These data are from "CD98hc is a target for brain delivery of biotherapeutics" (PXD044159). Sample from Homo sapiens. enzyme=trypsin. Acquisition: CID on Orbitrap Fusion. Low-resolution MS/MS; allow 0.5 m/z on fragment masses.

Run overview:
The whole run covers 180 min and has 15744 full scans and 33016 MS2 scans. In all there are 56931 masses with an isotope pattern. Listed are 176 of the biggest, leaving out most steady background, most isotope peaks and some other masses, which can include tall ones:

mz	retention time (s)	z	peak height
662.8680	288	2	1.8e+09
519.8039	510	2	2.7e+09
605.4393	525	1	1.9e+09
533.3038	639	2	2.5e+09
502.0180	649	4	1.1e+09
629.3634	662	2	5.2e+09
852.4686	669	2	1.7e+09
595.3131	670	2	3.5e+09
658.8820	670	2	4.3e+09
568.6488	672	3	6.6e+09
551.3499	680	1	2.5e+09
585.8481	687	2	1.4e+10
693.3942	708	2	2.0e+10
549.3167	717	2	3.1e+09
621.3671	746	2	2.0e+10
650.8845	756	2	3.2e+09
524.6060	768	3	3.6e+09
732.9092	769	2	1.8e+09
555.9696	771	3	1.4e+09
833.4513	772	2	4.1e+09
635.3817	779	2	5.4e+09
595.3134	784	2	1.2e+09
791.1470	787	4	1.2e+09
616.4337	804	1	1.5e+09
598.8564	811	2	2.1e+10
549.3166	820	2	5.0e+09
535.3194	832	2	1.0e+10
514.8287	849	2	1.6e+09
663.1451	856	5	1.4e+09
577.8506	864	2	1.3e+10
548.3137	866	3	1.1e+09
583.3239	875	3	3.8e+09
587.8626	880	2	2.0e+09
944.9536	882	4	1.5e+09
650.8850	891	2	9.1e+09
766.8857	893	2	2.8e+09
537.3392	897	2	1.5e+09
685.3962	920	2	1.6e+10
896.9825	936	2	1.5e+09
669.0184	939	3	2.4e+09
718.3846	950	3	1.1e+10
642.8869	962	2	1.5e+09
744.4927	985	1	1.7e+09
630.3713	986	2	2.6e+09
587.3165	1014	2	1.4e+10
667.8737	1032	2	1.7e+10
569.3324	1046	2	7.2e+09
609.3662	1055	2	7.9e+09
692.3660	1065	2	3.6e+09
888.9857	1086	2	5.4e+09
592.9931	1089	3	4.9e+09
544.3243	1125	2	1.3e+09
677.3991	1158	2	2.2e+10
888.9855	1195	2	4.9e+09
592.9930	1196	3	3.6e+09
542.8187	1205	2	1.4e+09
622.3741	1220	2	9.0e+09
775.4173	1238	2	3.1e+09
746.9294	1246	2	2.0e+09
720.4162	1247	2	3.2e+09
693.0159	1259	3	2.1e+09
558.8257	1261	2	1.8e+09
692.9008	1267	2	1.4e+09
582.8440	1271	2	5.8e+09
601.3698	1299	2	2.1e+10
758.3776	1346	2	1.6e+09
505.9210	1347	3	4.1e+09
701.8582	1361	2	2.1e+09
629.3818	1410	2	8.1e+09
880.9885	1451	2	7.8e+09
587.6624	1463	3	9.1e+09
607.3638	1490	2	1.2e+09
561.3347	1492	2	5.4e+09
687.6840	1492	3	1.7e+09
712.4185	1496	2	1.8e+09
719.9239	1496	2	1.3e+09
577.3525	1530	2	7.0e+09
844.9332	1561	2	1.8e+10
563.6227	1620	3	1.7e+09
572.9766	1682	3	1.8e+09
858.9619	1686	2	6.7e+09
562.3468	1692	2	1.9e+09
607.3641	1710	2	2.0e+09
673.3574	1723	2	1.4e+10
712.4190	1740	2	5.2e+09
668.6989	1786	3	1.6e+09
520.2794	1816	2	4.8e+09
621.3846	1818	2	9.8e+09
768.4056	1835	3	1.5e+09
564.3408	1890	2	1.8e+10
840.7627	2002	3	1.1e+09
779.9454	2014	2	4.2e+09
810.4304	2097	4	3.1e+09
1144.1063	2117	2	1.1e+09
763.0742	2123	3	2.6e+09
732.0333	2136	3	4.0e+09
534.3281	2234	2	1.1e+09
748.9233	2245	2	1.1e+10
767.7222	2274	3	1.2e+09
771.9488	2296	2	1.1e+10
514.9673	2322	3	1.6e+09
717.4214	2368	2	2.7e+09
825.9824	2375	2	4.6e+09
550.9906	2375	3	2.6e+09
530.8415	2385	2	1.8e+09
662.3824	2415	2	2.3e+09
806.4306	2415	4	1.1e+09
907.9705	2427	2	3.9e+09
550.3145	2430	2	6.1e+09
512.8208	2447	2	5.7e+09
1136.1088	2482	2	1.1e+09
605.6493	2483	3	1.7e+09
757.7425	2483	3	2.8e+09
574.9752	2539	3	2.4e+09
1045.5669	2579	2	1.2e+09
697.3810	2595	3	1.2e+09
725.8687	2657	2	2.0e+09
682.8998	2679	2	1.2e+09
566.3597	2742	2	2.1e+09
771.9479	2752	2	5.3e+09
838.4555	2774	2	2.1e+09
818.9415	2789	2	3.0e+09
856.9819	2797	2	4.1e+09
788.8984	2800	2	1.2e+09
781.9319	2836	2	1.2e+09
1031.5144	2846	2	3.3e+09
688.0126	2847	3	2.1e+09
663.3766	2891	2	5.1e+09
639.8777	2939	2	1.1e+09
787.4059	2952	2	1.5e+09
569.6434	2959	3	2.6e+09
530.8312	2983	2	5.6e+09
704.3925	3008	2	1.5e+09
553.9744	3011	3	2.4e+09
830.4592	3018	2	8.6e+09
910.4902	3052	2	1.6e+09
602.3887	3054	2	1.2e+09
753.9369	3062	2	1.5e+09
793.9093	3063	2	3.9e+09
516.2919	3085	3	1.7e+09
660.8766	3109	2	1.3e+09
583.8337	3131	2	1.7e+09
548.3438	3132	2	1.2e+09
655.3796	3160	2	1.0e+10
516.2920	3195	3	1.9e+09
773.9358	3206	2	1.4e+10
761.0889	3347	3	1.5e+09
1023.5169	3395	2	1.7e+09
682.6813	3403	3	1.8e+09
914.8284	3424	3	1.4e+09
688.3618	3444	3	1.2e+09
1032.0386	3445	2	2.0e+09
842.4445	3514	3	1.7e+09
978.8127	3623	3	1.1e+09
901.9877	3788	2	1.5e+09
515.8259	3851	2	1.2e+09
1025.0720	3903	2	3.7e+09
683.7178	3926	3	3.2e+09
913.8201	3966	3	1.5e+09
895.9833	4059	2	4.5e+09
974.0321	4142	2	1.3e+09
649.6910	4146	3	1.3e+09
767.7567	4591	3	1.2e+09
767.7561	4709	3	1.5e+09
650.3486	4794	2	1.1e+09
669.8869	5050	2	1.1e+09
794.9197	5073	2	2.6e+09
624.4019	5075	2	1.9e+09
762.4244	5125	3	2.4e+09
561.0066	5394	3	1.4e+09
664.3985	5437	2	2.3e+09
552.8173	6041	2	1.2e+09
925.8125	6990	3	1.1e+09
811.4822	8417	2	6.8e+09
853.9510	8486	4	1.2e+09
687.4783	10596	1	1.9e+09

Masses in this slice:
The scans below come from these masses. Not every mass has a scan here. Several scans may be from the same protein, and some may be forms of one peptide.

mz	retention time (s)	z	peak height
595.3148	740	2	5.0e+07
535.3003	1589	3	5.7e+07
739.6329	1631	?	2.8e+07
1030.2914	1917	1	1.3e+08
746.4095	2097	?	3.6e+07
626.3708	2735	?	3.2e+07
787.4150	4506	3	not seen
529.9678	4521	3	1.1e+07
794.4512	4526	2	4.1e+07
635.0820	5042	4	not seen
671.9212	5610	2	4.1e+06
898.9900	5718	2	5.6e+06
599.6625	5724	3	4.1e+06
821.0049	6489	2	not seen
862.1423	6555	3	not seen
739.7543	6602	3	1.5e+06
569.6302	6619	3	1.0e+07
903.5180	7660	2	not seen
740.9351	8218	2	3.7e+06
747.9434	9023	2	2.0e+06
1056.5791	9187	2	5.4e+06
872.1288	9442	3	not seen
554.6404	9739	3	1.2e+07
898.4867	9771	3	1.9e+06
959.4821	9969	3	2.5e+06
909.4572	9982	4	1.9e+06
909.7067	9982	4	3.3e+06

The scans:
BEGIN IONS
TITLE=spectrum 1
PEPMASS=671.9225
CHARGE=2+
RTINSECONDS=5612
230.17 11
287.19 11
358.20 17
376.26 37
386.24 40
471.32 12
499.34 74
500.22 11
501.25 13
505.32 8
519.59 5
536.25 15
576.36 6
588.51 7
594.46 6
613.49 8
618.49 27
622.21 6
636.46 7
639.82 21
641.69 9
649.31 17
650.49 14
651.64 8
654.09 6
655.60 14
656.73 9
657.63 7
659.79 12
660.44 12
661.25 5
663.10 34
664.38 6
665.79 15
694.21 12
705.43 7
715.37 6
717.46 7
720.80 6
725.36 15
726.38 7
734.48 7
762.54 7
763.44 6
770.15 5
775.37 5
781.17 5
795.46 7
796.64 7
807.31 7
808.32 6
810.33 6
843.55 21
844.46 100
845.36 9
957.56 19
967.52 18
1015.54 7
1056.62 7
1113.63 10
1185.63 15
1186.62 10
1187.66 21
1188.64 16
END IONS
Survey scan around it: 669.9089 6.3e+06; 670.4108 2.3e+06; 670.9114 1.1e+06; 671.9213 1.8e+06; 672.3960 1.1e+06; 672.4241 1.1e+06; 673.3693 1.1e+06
Peak annotations:
376.26 y1 +K[+229.1629]
505.32 y2 +E
618.49 y3 +L
844.46 y5 +PE
957.56 y6 +I
1056.62 y7 +V
287.19 b1 +[+229.1629]-G
386.24 b2 +V
499.34 b3 +I
725.36 b5 +PE
967.52 b7 +LE
471.32 a3
358.20 a2 or y1-H2O
663.10 precursor-H2O++
500.22 b3 isotope
726.38 b5 isotope
845.36 y5 isotope
Peptide matches:
1. [+229.1629]-GVIPELEK[+229.1629] - confident

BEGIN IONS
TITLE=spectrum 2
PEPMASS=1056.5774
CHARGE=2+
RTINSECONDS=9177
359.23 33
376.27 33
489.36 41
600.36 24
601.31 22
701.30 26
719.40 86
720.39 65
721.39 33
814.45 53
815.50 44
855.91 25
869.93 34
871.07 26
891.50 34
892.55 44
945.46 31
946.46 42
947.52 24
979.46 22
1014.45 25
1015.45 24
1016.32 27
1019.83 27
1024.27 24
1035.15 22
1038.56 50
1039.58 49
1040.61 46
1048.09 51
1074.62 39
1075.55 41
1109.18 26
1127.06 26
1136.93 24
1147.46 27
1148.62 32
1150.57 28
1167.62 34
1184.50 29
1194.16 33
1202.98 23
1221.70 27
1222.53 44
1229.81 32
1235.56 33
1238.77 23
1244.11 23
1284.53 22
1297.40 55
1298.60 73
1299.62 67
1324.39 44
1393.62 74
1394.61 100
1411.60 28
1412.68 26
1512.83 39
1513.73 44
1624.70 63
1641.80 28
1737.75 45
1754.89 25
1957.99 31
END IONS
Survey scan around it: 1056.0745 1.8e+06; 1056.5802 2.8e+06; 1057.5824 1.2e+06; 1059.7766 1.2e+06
Peak annotations:
376.27 y1 +K[+229.1629]
489.36 y2 +I
719.40 y4 +TE
891.50 y6 +GD
1038.56 y7 +F
1167.62 y8 +Q[+0.9840]
1298.60 y9 +M
1411.60 y10 +L
1512.83 y11 +T
359.23 b1 +[+229.1629]-E
600.36 b3 +IQ
701.30 b4 +T
814.45 b5 +L
945.46 b6 +M
1074.62 b7 +Q[+0.9840]
1221.70 b8 +F
1393.62 b10 +GD
1150.57 y8-NH3
1299.62 y9 isotope
1412.68 y10 isotope
1513.73 y11 isotope
Peptide matches:
1. [+229.1629]-EIQTLMQ[+0.9840]FGDTEIK[+229.1629] - probable

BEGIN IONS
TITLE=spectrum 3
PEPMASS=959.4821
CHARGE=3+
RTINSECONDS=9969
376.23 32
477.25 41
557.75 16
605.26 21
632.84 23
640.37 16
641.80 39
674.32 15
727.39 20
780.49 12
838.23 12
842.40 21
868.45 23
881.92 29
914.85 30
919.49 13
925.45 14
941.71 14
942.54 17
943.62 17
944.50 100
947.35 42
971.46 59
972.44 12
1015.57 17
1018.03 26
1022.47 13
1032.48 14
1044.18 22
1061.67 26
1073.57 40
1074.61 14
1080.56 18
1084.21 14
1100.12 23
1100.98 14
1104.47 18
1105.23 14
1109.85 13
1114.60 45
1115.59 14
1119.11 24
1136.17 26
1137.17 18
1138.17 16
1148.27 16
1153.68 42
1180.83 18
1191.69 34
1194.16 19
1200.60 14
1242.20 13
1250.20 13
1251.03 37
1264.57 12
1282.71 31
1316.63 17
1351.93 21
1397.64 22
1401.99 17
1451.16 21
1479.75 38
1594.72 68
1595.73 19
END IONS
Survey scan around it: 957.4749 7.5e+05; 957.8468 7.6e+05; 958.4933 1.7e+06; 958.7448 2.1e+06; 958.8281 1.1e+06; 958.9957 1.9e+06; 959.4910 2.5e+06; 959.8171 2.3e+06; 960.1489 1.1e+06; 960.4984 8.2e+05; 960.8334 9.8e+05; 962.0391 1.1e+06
Peak annotations:
376.23 y1 +K[+229.1629]
477.25 y2 +T
640.37 y3 +Y
727.39 y4 +S
842.40 y5 +D
971.46 y6 +E
1282.71 y9 +PTI
641.80 y9++
1397.64 y10 +D
838.23 y12++ +DY
881.92 y13++ +S
1194.16 y18++
868.45 b5
1015.57 b6 +F
1114.60 b7 +V
1316.63 b9 +SD
1479.75 b10 +Y
1594.72 b11 +D
1018.03 b15++
1119.11 b17++ +DS
1200.60 b18++ +Y
944.50 b14-H2O++
1191.69 b18-H2O++
1251.03 b19++ or y19++
972.44 y6 isotope
1115.59 b7 isotope
1595.73 b11 isotope
Peptide matches:
1. [+229.1629]-FIQSYFVSDYDPTIEDSYTK[+229.1629] - confident

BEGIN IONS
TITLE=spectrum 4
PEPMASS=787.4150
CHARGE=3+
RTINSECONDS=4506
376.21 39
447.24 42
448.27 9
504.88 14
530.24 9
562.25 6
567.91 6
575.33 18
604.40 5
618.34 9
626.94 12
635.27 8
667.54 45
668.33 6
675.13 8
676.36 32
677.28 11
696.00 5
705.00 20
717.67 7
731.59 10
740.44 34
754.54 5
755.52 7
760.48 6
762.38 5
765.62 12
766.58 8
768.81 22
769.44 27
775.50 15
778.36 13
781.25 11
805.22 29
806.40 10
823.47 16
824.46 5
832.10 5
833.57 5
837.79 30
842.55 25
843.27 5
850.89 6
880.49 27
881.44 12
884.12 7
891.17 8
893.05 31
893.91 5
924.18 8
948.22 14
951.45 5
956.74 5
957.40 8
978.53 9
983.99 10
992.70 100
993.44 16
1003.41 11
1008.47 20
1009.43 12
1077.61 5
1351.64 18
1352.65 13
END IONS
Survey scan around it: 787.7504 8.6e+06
Peak annotations:
376.21 y1 +K[+229.1629]
447.24 y2 +A
575.33 y3 +Q
676.36 y4 +T
823.47 y5 +F
880.49 y6 +G
951.45 y7 +A
1008.47 y8 +G
504.88 y8++
778.36 y14++
626.94 b11++
1351.64 b12 +V
705.00 b13++ +G
740.44 b14++ +A
842.55 b16++ +GF
893.05 b17++ +T
957.40 b18++ +Q
992.70 b19++ +A
667.54 b12-H2O++
696.00 b13-H2O++
833.57 b16-H2O++
884.12 b17-H2O++
768.81 b15++ or y14-H2O++
781.25 precursor-H2O+++
448.27 y2 isotope
677.28 y4 isotope
824.46 y5 isotope
881.44 y6 isotope
1009.43 y8 isotope
1352.65 b12 isotope
Peptide matches:
1. [+229.1629]-AAVNGYSGSDTVGAGFTQAK[+229.1629] at M+1 - confident

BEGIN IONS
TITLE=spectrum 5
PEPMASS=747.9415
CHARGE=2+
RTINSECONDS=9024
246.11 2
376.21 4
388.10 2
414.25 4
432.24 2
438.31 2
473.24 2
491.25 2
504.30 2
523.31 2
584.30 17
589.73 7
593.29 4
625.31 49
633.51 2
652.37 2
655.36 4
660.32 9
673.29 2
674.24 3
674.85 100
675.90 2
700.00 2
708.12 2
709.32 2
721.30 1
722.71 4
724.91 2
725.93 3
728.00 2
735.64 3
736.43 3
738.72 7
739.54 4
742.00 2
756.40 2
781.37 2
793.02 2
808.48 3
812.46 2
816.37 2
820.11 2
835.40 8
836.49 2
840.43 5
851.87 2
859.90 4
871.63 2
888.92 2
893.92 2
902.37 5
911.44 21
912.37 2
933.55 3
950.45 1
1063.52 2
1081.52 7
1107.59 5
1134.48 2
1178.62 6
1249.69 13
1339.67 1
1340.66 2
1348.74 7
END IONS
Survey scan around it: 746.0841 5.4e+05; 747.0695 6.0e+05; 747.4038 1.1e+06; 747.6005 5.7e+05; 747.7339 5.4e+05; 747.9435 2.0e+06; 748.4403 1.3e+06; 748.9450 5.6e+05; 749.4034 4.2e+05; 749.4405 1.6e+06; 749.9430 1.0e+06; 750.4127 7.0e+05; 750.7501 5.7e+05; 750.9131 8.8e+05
Peak annotations:
246.11 y2 +VQ
584.30 y6
655.36 y7 +A
1081.52 y11
414.25 b2 +[+229.1629]-AI
840.43 b6
911.44 b7 +A
1107.59 b9 +PV
1178.62 b10 +A
1249.69 b11 +A
1348.74 b12 +V
912.37 b7 isotope
Peptide matches:
1. [+229.1629]-AIPDLTAPVAAVQ - confident

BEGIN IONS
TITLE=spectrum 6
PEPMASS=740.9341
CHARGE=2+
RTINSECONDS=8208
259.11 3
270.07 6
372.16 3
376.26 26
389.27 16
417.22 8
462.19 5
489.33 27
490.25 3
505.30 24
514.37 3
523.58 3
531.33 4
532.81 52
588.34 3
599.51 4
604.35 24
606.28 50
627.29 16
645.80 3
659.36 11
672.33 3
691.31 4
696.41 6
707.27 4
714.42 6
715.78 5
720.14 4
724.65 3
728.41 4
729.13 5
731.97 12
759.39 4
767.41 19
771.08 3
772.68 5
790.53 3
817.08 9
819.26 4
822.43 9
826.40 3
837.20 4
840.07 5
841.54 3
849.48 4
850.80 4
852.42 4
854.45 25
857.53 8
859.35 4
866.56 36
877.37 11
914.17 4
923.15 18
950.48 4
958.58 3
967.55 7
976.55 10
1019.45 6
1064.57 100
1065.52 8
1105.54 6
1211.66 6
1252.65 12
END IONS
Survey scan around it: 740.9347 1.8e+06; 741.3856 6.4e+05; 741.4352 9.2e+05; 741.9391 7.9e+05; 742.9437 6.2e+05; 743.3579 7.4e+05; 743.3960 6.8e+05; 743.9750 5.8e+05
Peak annotations:
376.26 y1 +K[+229.1629]
489.33 y2 +L
604.35 y3 +D
767.41 y4 +Y
854.45 y5 +S
490.25 b2 +[+229.1629]-FL
627.29 b3 +H
714.42 b4 +S
877.37 b5 +Y
1105.54 b7 +DL
696.41 b4-H2O
859.35 b5-H2O
849.48 a5
731.97 precursor-H2O++
Peptide matches:
1. [+229.1629]-FLHSYDLK[+229.1629] - confident

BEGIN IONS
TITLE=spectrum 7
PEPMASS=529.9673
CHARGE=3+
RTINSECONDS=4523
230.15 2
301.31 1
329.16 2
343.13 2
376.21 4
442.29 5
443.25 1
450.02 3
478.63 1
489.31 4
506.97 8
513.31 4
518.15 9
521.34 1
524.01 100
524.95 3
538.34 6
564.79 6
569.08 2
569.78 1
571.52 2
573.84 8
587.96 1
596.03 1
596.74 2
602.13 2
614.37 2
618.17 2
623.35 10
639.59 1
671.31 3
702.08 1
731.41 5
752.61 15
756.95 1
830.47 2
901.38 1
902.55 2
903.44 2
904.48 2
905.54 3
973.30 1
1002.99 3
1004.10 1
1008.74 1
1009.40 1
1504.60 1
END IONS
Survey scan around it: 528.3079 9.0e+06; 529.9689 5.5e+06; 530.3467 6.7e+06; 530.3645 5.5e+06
Peak annotations:
442.29 y4
513.31 y5 +A
671.31 y7 +GT
571.52 b3 +[+229.1629]-LDL
538.34 b9++
573.84 b10++ +A
564.79 b10-H2O++
623.35 y13++ or b11++
524.01 precursor-H2O+++
443.25 y4 isotope
Peptide matches:
1. [+229.1629]-LDLTGTSGTAVPAR - confident

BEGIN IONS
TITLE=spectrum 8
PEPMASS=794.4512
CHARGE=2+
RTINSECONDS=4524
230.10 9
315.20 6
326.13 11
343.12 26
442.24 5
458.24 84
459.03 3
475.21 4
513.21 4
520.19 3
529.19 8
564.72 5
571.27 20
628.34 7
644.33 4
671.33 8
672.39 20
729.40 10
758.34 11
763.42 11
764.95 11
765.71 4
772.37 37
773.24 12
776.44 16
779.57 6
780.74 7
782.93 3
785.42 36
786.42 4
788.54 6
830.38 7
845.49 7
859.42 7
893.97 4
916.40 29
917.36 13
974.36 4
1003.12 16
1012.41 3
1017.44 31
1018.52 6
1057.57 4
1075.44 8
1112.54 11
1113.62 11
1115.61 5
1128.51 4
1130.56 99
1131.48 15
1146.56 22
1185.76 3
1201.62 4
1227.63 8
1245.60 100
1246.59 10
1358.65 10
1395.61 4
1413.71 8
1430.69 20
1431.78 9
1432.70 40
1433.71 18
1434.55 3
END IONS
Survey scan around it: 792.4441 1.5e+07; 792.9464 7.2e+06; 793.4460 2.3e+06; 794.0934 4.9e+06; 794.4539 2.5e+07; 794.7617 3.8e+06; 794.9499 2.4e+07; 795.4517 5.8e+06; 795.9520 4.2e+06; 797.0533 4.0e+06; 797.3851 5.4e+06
Same neutral mass as scan 7, at another charge and at about the same time. Shared peaks include scan 7's b3, y4, y5 and y7.
Peak annotations:
442.24 y4
513.21 y5 +A
671.33 y7 +GT
758.34 y8 +S
859.42 y9 +T
916.40 y10 +G
1017.44 y11 +T
1130.56 y12 +L
1245.60 y13 +D
458.24 b2 +[+229.1629]-LD
571.27 b3 +L
672.39 b4 +T
729.40 b5 +G
830.38 b6 +T
974.36 b8 +SG
1075.44 b9 +T
1146.56 b10 +A
1413.71 b13 +VPA
326.13 y3-NH3
1112.54 y12-H2O
1057.57 b9-H2O
1128.51 b10-H2O
1227.63 b11-H2O
1395.61 b13-H2O
315.20 a1
644.33 a4
343.12 y3 or b1
785.42 precursor-H2O++
1018.52 y11 isotope
1131.48 y12 isotope
1246.59 y13 isotope
Peptide matches:
1. [+229.1629]-LDLTGTSGTAVPAR - confident

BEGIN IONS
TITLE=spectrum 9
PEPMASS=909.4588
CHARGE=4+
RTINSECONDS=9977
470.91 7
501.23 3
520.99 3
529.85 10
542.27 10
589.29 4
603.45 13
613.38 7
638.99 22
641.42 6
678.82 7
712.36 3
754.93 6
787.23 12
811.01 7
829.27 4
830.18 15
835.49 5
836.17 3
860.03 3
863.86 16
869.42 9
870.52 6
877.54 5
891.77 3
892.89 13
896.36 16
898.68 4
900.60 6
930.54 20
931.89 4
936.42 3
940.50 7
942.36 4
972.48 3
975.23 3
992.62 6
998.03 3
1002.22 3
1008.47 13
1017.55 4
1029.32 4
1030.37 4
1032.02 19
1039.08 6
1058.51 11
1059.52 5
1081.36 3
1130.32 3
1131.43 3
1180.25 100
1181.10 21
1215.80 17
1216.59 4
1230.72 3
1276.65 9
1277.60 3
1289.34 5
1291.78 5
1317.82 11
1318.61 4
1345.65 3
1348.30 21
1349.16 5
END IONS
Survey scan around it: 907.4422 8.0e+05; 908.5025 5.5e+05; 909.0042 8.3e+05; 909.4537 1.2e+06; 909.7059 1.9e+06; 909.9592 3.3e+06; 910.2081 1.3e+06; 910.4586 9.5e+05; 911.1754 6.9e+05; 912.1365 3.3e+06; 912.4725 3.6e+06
Peak annotations:
542.27 y5
613.38 y6 +A
712.36 y7 +V
940.50 y9 +PM
1180.25 y23++
787.23 y23+++
1215.80 y24++ +A
1289.34 y25++ +F
1317.82 y26++ +G
641.42 b4
1058.51 b8
529.85 b8++
603.45 b9++ +F
1276.65 b10 +A
638.99 b10++
1291.78 b23++
1348.30 b24++ +L
1059.52 b8 isotope
1277.60 b10 isotope
Peptide matches:
1. [+229.1629]-VQALNDMGFAPEPAVVMGHSGEDLPMVAPGNVR - probable

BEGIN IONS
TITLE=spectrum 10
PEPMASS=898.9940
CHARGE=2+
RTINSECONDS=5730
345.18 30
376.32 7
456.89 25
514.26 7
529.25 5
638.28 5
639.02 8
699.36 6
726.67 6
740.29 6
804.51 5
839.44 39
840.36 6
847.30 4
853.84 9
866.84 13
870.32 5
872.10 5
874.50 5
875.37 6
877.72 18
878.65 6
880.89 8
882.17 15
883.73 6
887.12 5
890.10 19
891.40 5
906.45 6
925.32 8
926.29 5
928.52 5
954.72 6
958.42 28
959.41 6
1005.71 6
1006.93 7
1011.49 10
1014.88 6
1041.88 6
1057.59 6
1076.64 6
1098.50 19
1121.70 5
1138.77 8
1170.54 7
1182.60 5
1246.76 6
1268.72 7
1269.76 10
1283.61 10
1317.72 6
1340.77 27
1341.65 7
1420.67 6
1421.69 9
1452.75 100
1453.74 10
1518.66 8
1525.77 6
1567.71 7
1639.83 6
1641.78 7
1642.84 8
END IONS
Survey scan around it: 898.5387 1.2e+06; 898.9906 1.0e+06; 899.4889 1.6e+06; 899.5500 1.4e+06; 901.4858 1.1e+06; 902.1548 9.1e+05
Peak annotations:
514.26 y5
740.29 y7 +LI
839.44 y8 +V
1011.49 y10 +GD
1098.50 y11 +S
1268.72 y13 +GL
1452.75 y15 +PS
345.18 b1 +[+229.1629]-D
529.25 b3 +PS
699.36 b5 +GL
958.42 b8 +SGD
1057.59 b9 +V
1170.54 b10 +L
1283.61 b11 +I
1525.77 b14 +NGA
890.10 precursor-H2O++
840.36 y8 isotope
959.41 b8 isotope
1453.74 y15 isotope
Peptide matches:
1. [+229.1629]-DPSGLSGDVLINGAPR - confident

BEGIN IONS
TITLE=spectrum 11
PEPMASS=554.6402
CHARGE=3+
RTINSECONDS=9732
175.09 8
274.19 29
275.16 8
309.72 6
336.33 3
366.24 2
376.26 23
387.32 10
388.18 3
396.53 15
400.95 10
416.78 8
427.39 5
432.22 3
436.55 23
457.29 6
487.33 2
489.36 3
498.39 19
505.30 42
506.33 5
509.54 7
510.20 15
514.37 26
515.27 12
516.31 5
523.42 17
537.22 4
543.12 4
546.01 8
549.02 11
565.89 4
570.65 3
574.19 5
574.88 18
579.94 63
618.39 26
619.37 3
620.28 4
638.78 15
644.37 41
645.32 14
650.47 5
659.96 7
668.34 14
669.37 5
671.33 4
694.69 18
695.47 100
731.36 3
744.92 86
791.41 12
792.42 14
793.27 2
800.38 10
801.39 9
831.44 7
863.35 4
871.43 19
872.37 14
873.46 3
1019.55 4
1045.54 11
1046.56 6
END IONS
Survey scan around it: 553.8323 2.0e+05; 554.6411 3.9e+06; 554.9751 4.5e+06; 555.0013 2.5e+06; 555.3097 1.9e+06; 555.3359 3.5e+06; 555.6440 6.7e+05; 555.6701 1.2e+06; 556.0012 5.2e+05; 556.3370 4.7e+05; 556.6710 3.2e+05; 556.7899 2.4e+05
Peak annotations:
175.09 y1 +R
274.19 y2 +V
387.32 y3 +L
515.27 y4 +Q
644.37 y5 +E
791.41 y6 +F
396.53 y6++
457.29 b2 +[+229.1629]-LN
671.33 b4 +VD
800.38 b5 +E
871.43 b6 +A
436.55 b6++
510.20 b7++ +F
574.19 b8++ +E
638.78 b9++ +Q
694.69 b10++ +L
388.18 y3 isotope
516.31 y4 isotope
645.32 y5 isotope
Peptide matches:
1. [+229.1629]-LNVDEAFEQLVR - confident

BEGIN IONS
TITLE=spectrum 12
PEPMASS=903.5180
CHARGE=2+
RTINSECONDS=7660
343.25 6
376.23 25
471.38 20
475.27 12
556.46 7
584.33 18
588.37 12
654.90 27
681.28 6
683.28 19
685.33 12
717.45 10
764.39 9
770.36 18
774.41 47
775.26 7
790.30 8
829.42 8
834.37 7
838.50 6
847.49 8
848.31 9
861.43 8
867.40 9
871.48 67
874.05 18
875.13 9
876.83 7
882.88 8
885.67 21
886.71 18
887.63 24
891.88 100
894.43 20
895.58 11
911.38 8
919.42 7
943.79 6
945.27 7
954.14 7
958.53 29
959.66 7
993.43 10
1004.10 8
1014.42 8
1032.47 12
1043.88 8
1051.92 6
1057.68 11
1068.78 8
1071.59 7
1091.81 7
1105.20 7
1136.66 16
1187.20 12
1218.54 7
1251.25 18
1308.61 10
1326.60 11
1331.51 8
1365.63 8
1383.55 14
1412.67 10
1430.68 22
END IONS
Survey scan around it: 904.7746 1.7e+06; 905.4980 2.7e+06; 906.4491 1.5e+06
Peak annotations:
376.23 y1 +K[+229.1629]
475.27 y2 +V
588.37 y3 +L
717.45 y4 +E
774.41 y5 +G
887.63 y6 +L
958.53 y7 +A
1057.68 y8 +V
848.31 b8
919.42 b9 +A
1032.47 b10 +L
1218.54 b12 +GE
1331.51 b13 +L
1430.68 b14 +V
764.39 y13-H2O++
1014.42 b10-H2O
1071.59 b11-H2O
1412.67 b14-H2O
894.43 precursor-H2O++
775.26 y5 isotope
959.66 y7 isotope
Peptide matches:
1. FISADQSVALGELVK[+229.1629] - confident

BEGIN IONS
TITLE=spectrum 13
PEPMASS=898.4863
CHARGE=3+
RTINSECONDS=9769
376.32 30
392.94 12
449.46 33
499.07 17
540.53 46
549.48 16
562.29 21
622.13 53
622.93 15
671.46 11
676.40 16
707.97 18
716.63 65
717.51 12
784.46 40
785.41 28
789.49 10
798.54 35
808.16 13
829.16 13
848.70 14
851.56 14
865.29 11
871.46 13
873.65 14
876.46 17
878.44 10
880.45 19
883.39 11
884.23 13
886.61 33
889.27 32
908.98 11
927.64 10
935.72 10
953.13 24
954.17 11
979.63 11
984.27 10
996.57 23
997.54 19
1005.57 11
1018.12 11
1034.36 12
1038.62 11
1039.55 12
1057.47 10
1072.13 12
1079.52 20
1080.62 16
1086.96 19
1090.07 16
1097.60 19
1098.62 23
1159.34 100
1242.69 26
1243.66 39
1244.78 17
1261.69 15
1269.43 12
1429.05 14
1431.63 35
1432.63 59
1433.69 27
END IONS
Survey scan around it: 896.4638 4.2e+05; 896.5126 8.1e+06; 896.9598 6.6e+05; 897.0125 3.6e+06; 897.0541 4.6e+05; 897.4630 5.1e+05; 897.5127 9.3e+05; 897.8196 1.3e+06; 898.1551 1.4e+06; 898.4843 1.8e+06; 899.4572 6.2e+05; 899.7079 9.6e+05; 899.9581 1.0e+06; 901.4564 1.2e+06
Peak annotations:
376.32 y1 +K[+229.1629]
562.29 y2 +W
676.40 y3 +N
876.46 y5 +AE
1005.57 y6 +E
1432.63 y10
716.63 y10++
798.54 y11++ +Y
671.46 b5
784.46 b6 +L
449.46 b7++ +L
996.57 b8 +V
1097.60 b9 +T
908.98 b15++
1159.34 b19++
707.97 y10-H2O++
789.49 y11-H2O++
1079.52 b9-H2O
1242.69 b10-H2O
622.13 b10-H2O++
1080.62 b9-H2O isotope
1433.69 y10 isotope
Peptide matches:
1. [+229.1629]-EALAGLLVTYPN[+0.9840]SQEAENWK[+229.1629] at M+1 - possible
2. [+229.1629]-EALAGLLVTYPNSQEAENWK[+229.1629] at M+2 - unlikely
3. [+229.1629]-EALAGLLVTYPNSQ[+0.9840]EAENWK[+229.1629] at M+1 - unlikely
The 1 Da shift has two readings: isotope or deamidation.

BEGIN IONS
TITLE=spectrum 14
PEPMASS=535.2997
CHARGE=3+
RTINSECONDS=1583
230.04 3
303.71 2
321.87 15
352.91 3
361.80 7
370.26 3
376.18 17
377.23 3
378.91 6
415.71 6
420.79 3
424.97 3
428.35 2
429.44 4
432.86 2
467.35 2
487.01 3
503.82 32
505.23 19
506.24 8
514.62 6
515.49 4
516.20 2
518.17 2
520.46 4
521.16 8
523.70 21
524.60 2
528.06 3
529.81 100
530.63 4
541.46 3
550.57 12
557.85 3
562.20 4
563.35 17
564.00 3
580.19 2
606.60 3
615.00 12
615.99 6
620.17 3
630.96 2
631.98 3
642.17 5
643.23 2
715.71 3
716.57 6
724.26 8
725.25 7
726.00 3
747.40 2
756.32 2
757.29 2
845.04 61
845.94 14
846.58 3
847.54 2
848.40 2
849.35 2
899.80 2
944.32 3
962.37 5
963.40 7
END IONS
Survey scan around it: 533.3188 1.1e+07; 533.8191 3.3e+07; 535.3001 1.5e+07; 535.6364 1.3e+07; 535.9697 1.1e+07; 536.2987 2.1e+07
Peak annotations:
376.18 y1 +K[+229.1629]
505.23 y2 +E
642.17 y3 +H
321.87 y3++
756.32 y4 +N
747.40 b5
962.37 b7 +TN
550.57 b8++ +H
615.00 b9++ +E
377.23 y1 isotope
506.24 y2 isotope
643.23 y3 isotope
Peptide matches:
1. [+229.1629]-LATTMTNHEK[+229.1629] - confident

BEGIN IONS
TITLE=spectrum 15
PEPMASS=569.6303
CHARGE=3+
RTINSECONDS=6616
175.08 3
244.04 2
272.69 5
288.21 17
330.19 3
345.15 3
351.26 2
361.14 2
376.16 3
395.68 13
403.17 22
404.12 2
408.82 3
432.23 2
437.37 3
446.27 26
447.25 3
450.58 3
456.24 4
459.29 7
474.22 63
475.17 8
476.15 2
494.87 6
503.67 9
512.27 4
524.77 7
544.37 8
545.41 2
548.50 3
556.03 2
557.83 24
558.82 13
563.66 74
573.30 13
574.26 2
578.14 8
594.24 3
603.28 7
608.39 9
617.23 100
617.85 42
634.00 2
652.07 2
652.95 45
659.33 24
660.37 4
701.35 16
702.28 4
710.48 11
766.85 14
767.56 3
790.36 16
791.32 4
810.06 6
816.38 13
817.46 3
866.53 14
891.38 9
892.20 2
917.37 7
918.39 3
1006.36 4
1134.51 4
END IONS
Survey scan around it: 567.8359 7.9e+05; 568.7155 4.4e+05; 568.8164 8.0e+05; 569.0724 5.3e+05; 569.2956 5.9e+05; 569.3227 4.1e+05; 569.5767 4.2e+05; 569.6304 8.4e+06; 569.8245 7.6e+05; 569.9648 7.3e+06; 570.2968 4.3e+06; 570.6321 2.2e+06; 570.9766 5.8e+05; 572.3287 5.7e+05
Peak annotations:
175.08 y1 +R
288.21 y2 +L
403.17 y3 +D
573.30 y5 +VA
701.35 y6 +Q
351.26 y6++
816.38 y7 +D
408.82 y7++
917.37 y8 +T
459.29 y8++
524.77 y9++ +M
361.14 b1 +[+229.1629]-M
659.33 b4 +LGQ
790.36 b5 +M
395.68 b5++
891.38 b6 +T
1006.36 b7 +D
503.67 b7++
1134.51 b8 +Q
652.95 b10++ +VA
710.48 b11++ +D
766.85 b12++ +L
446.27 a2 or b6++
474.22 y4 or b2
608.39 b9-H2O++ or y11-H2O++
617.23 y11++ or b9++
563.66 precursor-H2O+++
404.12 y3 isotope
574.26 y5 isotope
660.37 b4 isotope
702.28 y6 isotope
791.32 b5 isotope
817.46 y7 isotope
892.20 b6 isotope
918.39 y8 isotope
Peptide matches:
1. [+229.1629]-MLGQMTDQVADLR - confident

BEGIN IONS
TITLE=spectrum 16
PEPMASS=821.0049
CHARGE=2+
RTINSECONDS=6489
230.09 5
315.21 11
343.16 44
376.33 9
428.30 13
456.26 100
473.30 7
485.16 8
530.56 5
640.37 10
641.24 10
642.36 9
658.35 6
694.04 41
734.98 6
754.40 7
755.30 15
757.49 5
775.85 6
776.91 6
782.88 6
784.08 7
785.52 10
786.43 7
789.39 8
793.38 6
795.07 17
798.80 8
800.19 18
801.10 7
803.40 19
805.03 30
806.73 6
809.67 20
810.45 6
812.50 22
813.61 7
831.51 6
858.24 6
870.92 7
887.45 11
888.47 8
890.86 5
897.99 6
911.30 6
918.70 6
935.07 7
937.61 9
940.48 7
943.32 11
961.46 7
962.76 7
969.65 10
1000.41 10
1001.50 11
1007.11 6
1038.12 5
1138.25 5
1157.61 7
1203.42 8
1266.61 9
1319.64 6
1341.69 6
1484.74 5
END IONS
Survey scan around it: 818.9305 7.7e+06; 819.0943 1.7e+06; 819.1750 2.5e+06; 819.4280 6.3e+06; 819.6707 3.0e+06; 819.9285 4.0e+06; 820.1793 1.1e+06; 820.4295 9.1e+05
Peak annotations:
376.33 y1 +K[+229.1629]
887.45 y6
1000.41 y7 +L
485.16 b3 +[+229.1629]-AAL
641.24 b5 +GV
754.40 b6 +L
793.38 b7-H2O
888.47 y6 isotope
Peptide matches:
1. [+229.1629]-AALGVLGPEVEK[+229.1629] - likely
2. [+229.1629]-LLSVFMSRTK[+229.1629] at M+1 - unlikely
The fragments do not clearly separate these candidates.

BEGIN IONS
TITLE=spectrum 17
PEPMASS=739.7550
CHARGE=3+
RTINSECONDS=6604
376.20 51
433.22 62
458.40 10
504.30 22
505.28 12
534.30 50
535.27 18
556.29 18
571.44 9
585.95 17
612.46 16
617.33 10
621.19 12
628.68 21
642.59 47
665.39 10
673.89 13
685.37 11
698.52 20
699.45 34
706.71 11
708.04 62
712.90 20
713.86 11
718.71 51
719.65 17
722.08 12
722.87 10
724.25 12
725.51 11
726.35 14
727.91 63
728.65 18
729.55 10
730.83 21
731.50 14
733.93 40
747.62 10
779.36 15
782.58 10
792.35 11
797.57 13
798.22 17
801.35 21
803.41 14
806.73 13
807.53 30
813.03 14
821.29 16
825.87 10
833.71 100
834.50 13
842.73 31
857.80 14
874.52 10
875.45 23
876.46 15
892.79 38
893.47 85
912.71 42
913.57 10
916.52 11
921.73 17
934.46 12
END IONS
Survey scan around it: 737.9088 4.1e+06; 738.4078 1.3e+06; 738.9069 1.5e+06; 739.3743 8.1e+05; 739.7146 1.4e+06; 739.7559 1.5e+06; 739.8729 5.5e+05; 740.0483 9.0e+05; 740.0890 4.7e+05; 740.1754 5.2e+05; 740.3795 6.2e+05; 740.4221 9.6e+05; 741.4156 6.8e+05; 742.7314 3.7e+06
Peak annotations:
376.20 y1 +K[+229.1629]
433.22 y2 +G
534.30 y3 +T
821.29 y6 +DTA
934.46 y7 +I
571.44 b3 +[+229.1629]-VLE
585.95 b10++
642.59 b11++ +I
842.73 b15++
893.47 b16++ +T
921.73 b17++ +G
803.41 y6-H2O
916.52 y7-H2O
912.71 b17-H2O++
733.93 precursor-H2O+++
535.27 y3 isotope
Peptide matches:
1. [+229.1629]-VLEAQANTGGIIDTATGK[+229.1629] - probable

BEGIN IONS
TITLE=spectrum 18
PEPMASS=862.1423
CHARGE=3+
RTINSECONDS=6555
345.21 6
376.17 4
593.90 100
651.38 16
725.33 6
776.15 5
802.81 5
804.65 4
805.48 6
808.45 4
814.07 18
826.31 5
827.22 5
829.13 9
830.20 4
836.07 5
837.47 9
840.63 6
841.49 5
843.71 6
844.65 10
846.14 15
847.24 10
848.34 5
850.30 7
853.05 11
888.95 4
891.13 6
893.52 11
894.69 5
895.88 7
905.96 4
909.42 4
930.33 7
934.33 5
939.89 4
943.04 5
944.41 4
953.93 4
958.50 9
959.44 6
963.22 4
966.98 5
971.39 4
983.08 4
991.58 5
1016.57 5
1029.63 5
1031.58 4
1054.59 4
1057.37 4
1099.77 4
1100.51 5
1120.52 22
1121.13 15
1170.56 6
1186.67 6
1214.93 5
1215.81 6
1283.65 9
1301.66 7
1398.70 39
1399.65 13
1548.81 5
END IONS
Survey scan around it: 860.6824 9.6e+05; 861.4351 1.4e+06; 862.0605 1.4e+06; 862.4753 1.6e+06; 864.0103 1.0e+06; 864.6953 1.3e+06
Against scan 10, the neutral mass is about 787.43 Da heavier. Recurring here: scan 10's b1, b8, b10 and b11. Moved by the same mass: that scan's y5 to 1301.66 (y10 here).
Peak annotations:
376.17 y1 +K[+229.1629]
805.48 y5
1186.67 y9
593.90 y9++
1301.66 y10 +N[+0.9840]
651.38 y10++
814.07 y13++ +VLI
1120.52 y20++
345.21 b1 +[+229.1629]-D
958.50 b8
1170.56 b10 +VL
1283.65 b11 +I
1398.70 b12 +N[+0.9840]
1031.58 b19++
959.44 b8 isotope
1399.65 b12 isotope
Peptide matches:
1. [+229.1629]-DPSGLSGDVLIN[+0.9840]GAPRPANFK[+229.1629] - confident

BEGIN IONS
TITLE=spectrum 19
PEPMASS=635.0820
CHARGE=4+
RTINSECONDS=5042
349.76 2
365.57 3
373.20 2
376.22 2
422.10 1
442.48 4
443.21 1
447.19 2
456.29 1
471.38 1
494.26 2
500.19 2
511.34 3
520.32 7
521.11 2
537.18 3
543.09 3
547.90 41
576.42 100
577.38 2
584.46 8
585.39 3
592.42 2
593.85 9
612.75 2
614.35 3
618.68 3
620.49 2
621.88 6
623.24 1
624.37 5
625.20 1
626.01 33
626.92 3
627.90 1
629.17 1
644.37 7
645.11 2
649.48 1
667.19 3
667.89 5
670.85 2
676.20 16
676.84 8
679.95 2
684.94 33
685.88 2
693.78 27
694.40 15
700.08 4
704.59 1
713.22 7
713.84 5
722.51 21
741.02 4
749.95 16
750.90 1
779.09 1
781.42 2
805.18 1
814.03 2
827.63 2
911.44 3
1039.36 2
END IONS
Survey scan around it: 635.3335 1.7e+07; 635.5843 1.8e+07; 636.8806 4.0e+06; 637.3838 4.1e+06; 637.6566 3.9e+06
Peak annotations:
584.46 y3 +AHK[+229.1629]
547.90 y9++
576.42 y10++ +G
626.01 y11++ +V
676.20 y12++ +T
749.95 y13++ +F
911.44 b9
1039.36 b10 +Q
593.85 b11++ +F
644.37 b12++ +T
693.78 b13++ +V
722.51 b14++ +G
684.94 b13-H2O++
585.39 y3 isotope
Peptide matches:
1. GQHVTGSPFQFTVGPLGEGGAHK[+229.1629] - confident

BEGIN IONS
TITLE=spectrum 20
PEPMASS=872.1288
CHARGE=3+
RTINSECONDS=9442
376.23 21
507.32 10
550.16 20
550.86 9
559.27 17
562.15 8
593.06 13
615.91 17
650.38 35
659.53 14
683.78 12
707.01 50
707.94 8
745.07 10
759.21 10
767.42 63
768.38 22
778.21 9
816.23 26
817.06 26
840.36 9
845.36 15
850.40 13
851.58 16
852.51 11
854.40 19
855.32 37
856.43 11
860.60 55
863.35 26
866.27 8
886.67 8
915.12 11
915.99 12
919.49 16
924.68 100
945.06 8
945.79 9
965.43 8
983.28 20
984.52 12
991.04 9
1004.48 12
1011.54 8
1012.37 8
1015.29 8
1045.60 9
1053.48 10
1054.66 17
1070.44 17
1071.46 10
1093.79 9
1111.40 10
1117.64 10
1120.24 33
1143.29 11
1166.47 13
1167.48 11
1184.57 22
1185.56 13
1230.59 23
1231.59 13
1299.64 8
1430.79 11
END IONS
Peak annotations:
376.23 y1 +K[+229.1629]
507.32 y2 +M
767.42 y4 +PY
1070.44 y7 +SDT
1184.57 y8 +N
559.27 b3 +[+229.1629]-LSE
1004.48 b8
1117.64 b9 +L
1230.59 b10 +L
615.91 b10++
659.53 b11++ +S
1430.79 b12 +I
924.68 b16++
1054.66 b18++ +PY
1120.24 b19++ +M
850.40 y5-H2O
965.43 y6-H2O
1053.48 y7-NH3
1299.64 b11-H2O
650.38 b11-H2O++
707.01 b12-H2O++
1045.60 b18-H2O++
866.27 precursor-H2O+++
768.38 y4 isotope
1071.46 y7 isotope
1185.56 y8 isotope
1231.59 b10 isotope
Peptide matches:
1. [+229.1629]-LSEDSAATLLSINSDTPYMK[+229.1629] - confident

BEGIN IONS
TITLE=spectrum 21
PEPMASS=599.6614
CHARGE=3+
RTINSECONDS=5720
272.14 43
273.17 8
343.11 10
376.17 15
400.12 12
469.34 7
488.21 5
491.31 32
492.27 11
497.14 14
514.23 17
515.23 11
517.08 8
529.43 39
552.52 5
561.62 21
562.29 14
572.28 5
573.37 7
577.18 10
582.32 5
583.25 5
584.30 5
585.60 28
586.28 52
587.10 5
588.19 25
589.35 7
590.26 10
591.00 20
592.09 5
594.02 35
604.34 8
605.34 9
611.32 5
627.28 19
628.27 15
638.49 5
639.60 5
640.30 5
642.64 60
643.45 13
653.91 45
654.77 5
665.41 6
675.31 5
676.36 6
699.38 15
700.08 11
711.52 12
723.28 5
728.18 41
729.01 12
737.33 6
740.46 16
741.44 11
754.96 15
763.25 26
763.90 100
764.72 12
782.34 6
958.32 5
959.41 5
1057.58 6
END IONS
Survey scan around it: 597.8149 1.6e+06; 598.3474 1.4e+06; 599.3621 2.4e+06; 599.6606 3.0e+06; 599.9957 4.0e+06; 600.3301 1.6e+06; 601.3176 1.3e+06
Same neutral mass as scan 10, at another charge and at about the same time. The peaks in common include scan 10's b5, b8, b9, y5 and y7.
Peak annotations:
272.14 y2 +PR
343.11 y3 +A
400.12 y4 +G
514.23 y5 +N
627.28 y6 +I
740.46 y7 +L
586.28 b4
699.38 b5 +L
958.32 b8 +SGD
1057.58 b9 +V
529.43 b9++
642.64 b11++ +LI
728.18 b13++ +NG
763.90 b14++ +A
594.02 precursor-H2O+++
587.10 b4 isotope
Peptide matches:
1. [+229.1629]-DPSGLSGDVLINGAPR - confident

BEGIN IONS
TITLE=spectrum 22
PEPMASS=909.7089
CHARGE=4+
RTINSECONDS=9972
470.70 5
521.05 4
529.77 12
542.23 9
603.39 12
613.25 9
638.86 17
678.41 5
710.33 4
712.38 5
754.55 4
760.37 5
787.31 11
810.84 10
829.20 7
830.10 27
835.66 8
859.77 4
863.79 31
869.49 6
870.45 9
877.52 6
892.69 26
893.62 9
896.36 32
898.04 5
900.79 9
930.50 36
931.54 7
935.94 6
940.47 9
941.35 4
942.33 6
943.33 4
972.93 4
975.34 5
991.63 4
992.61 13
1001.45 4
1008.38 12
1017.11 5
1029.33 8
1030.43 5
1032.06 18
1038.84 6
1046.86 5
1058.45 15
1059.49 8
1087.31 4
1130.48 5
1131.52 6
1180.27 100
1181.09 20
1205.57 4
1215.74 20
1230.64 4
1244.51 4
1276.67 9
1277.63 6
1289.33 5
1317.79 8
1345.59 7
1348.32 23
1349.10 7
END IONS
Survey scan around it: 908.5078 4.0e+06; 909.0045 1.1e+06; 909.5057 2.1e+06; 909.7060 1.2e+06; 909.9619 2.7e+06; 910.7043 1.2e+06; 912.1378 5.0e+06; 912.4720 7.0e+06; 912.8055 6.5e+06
Peak annotations:
542.23 y5
613.25 y6 +A
712.38 y7 +V
940.47 y9 +PM
470.70 y9++
1131.52 y22++
1180.27 y23++ +P
787.31 y23+++
1215.74 y24++ +A
810.84 y24+++
1289.33 y25++ +F
1317.79 y26++ +G
870.45 b6
1001.45 b7 +M
529.77 b8++ +G
1205.57 b9 +F
603.39 b9++
1276.67 b10 +A
638.86 b10++
1348.32 b24++
941.35 y9 isotope
1277.63 b10 isotope
Peptide matches:
1. [+229.1629]-VQALNDMGFAPEPAVVMGHSGEDLPMVAPGNVR at M+1 - probable

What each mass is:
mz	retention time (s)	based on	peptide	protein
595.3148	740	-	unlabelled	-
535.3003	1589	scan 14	[+229.1629]-LATTMTNHEK[+229.1629]	ABCG2
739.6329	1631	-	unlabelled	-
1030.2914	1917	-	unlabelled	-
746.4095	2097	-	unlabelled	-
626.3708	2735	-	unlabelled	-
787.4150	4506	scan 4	[+229.1629]-AAVNGYSGSDTVGAGFTQAK[+229.1629] at M+1	HSPA12A
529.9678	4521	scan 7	[+229.1629]-LDLTGTSGTAVPAR	HSPA12A
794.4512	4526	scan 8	[+229.1629]-LDLTGTSGTAVPAR	HSPA12A
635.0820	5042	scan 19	GQHVTGSPFQFTVGPLGEGGAHK[+229.1629]	FLNB
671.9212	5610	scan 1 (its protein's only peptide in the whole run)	[+229.1629]-GVIPELEK[+229.1629]	SLC22A23 (rests on one peptide)
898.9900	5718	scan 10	[+229.1629]-DPSGLSGDVLINGAPR	ABCG2
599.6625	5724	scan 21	[+229.1629]-DPSGLSGDVLINGAPR	ABCG2
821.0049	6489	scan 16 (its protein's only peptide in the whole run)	[+229.1629]-AALGVLGPEVEK[+229.1629] (uncertain)	MAP3K6, if the peptide is right (rests on one peptide)
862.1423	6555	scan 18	[+229.1629]-DPSGLSGDVLIN[+0.9840]GAPRPANFK[+229.1629]	ABCG2
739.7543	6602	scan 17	[+229.1629]-VLEAQANTGGIIDTATGK[+229.1629]	MACF1
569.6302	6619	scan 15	[+229.1629]-MLGQMTDQVADLR	VCL
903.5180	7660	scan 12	FISADQSVALGELVK[+229.1629]	HSPA12A
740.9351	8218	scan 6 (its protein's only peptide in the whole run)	[+229.1629]-FLHSYDLK[+229.1629]	ZBTB7B (rests on one peptide)
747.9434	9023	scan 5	[+229.1629]-AIPDLTAPVAAVQ	VCL
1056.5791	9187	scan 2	[+229.1629]-EIQTLMQ[+0.9840]FGDTEIK[+229.1629]	HSPA12A
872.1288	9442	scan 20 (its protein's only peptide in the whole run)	[+229.1629]-LSEDSAATLLSINSDTPYMK[+229.1629]	MIOS (rests on one peptide)
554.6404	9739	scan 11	[+229.1629]-LNVDEAFEQLVR	RRAS
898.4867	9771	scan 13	[+229.1629]-EALAGLLVTYPN[+0.9840]SQEAENWK[+229.1629] at M+1 (uncertain)	MACF1
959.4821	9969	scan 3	[+229.1629]-FIQSYFVSDYDPTIEDSYTK[+229.1629]	RRAS
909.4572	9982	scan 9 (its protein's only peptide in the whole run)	[+229.1629]-VQALNDMGFAPEPAVVMGHSGEDLPMVAPGNVR	NRCAM (rests on one peptide)
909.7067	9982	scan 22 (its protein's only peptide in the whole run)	[+229.1629]-VQALNDMGFAPEPAVVMGHSGEDLPMVAPGNVR at M+1	NRCAM (rests on one peptide)

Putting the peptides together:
- Scans 2, 4, 7, 8 and 12: 4 peptides of Heat shock 70 kDa protein 12A (HSPA12A, O43301). These scans cover residues 261-280, 571-585, 626-639 and 641-654 of its 675 residues.
- Scans 3 and 11: 2 peptides of Ras-related protein R-Ras (RRAS, P10301). These scans cover residues 49-68 and 177-188 of its 218 residues.
- Scans 5 and 15: 2 peptides of Vinculin (VCL, P18206). These scans cover residues 36-48 and 327-339 of its 1134 residues.
- Scans 10, 14, 18 and 21: 3 peptides of Broad substrate specificity ATP-binding cassette transporter ABCG2 (ABCG2, Q9UNQ0). These scans cover residues 98-118 and 148-157 of its 655 residues.
- Scans 13 and 17: 2 peptides of Microtubule-actin cross-linking factor 1, isoforms 1/2/3/4/5 (MACF1, Q9UPN3). These scans cover residues 2688-2705 and 4529-4548 of its 7388 residues.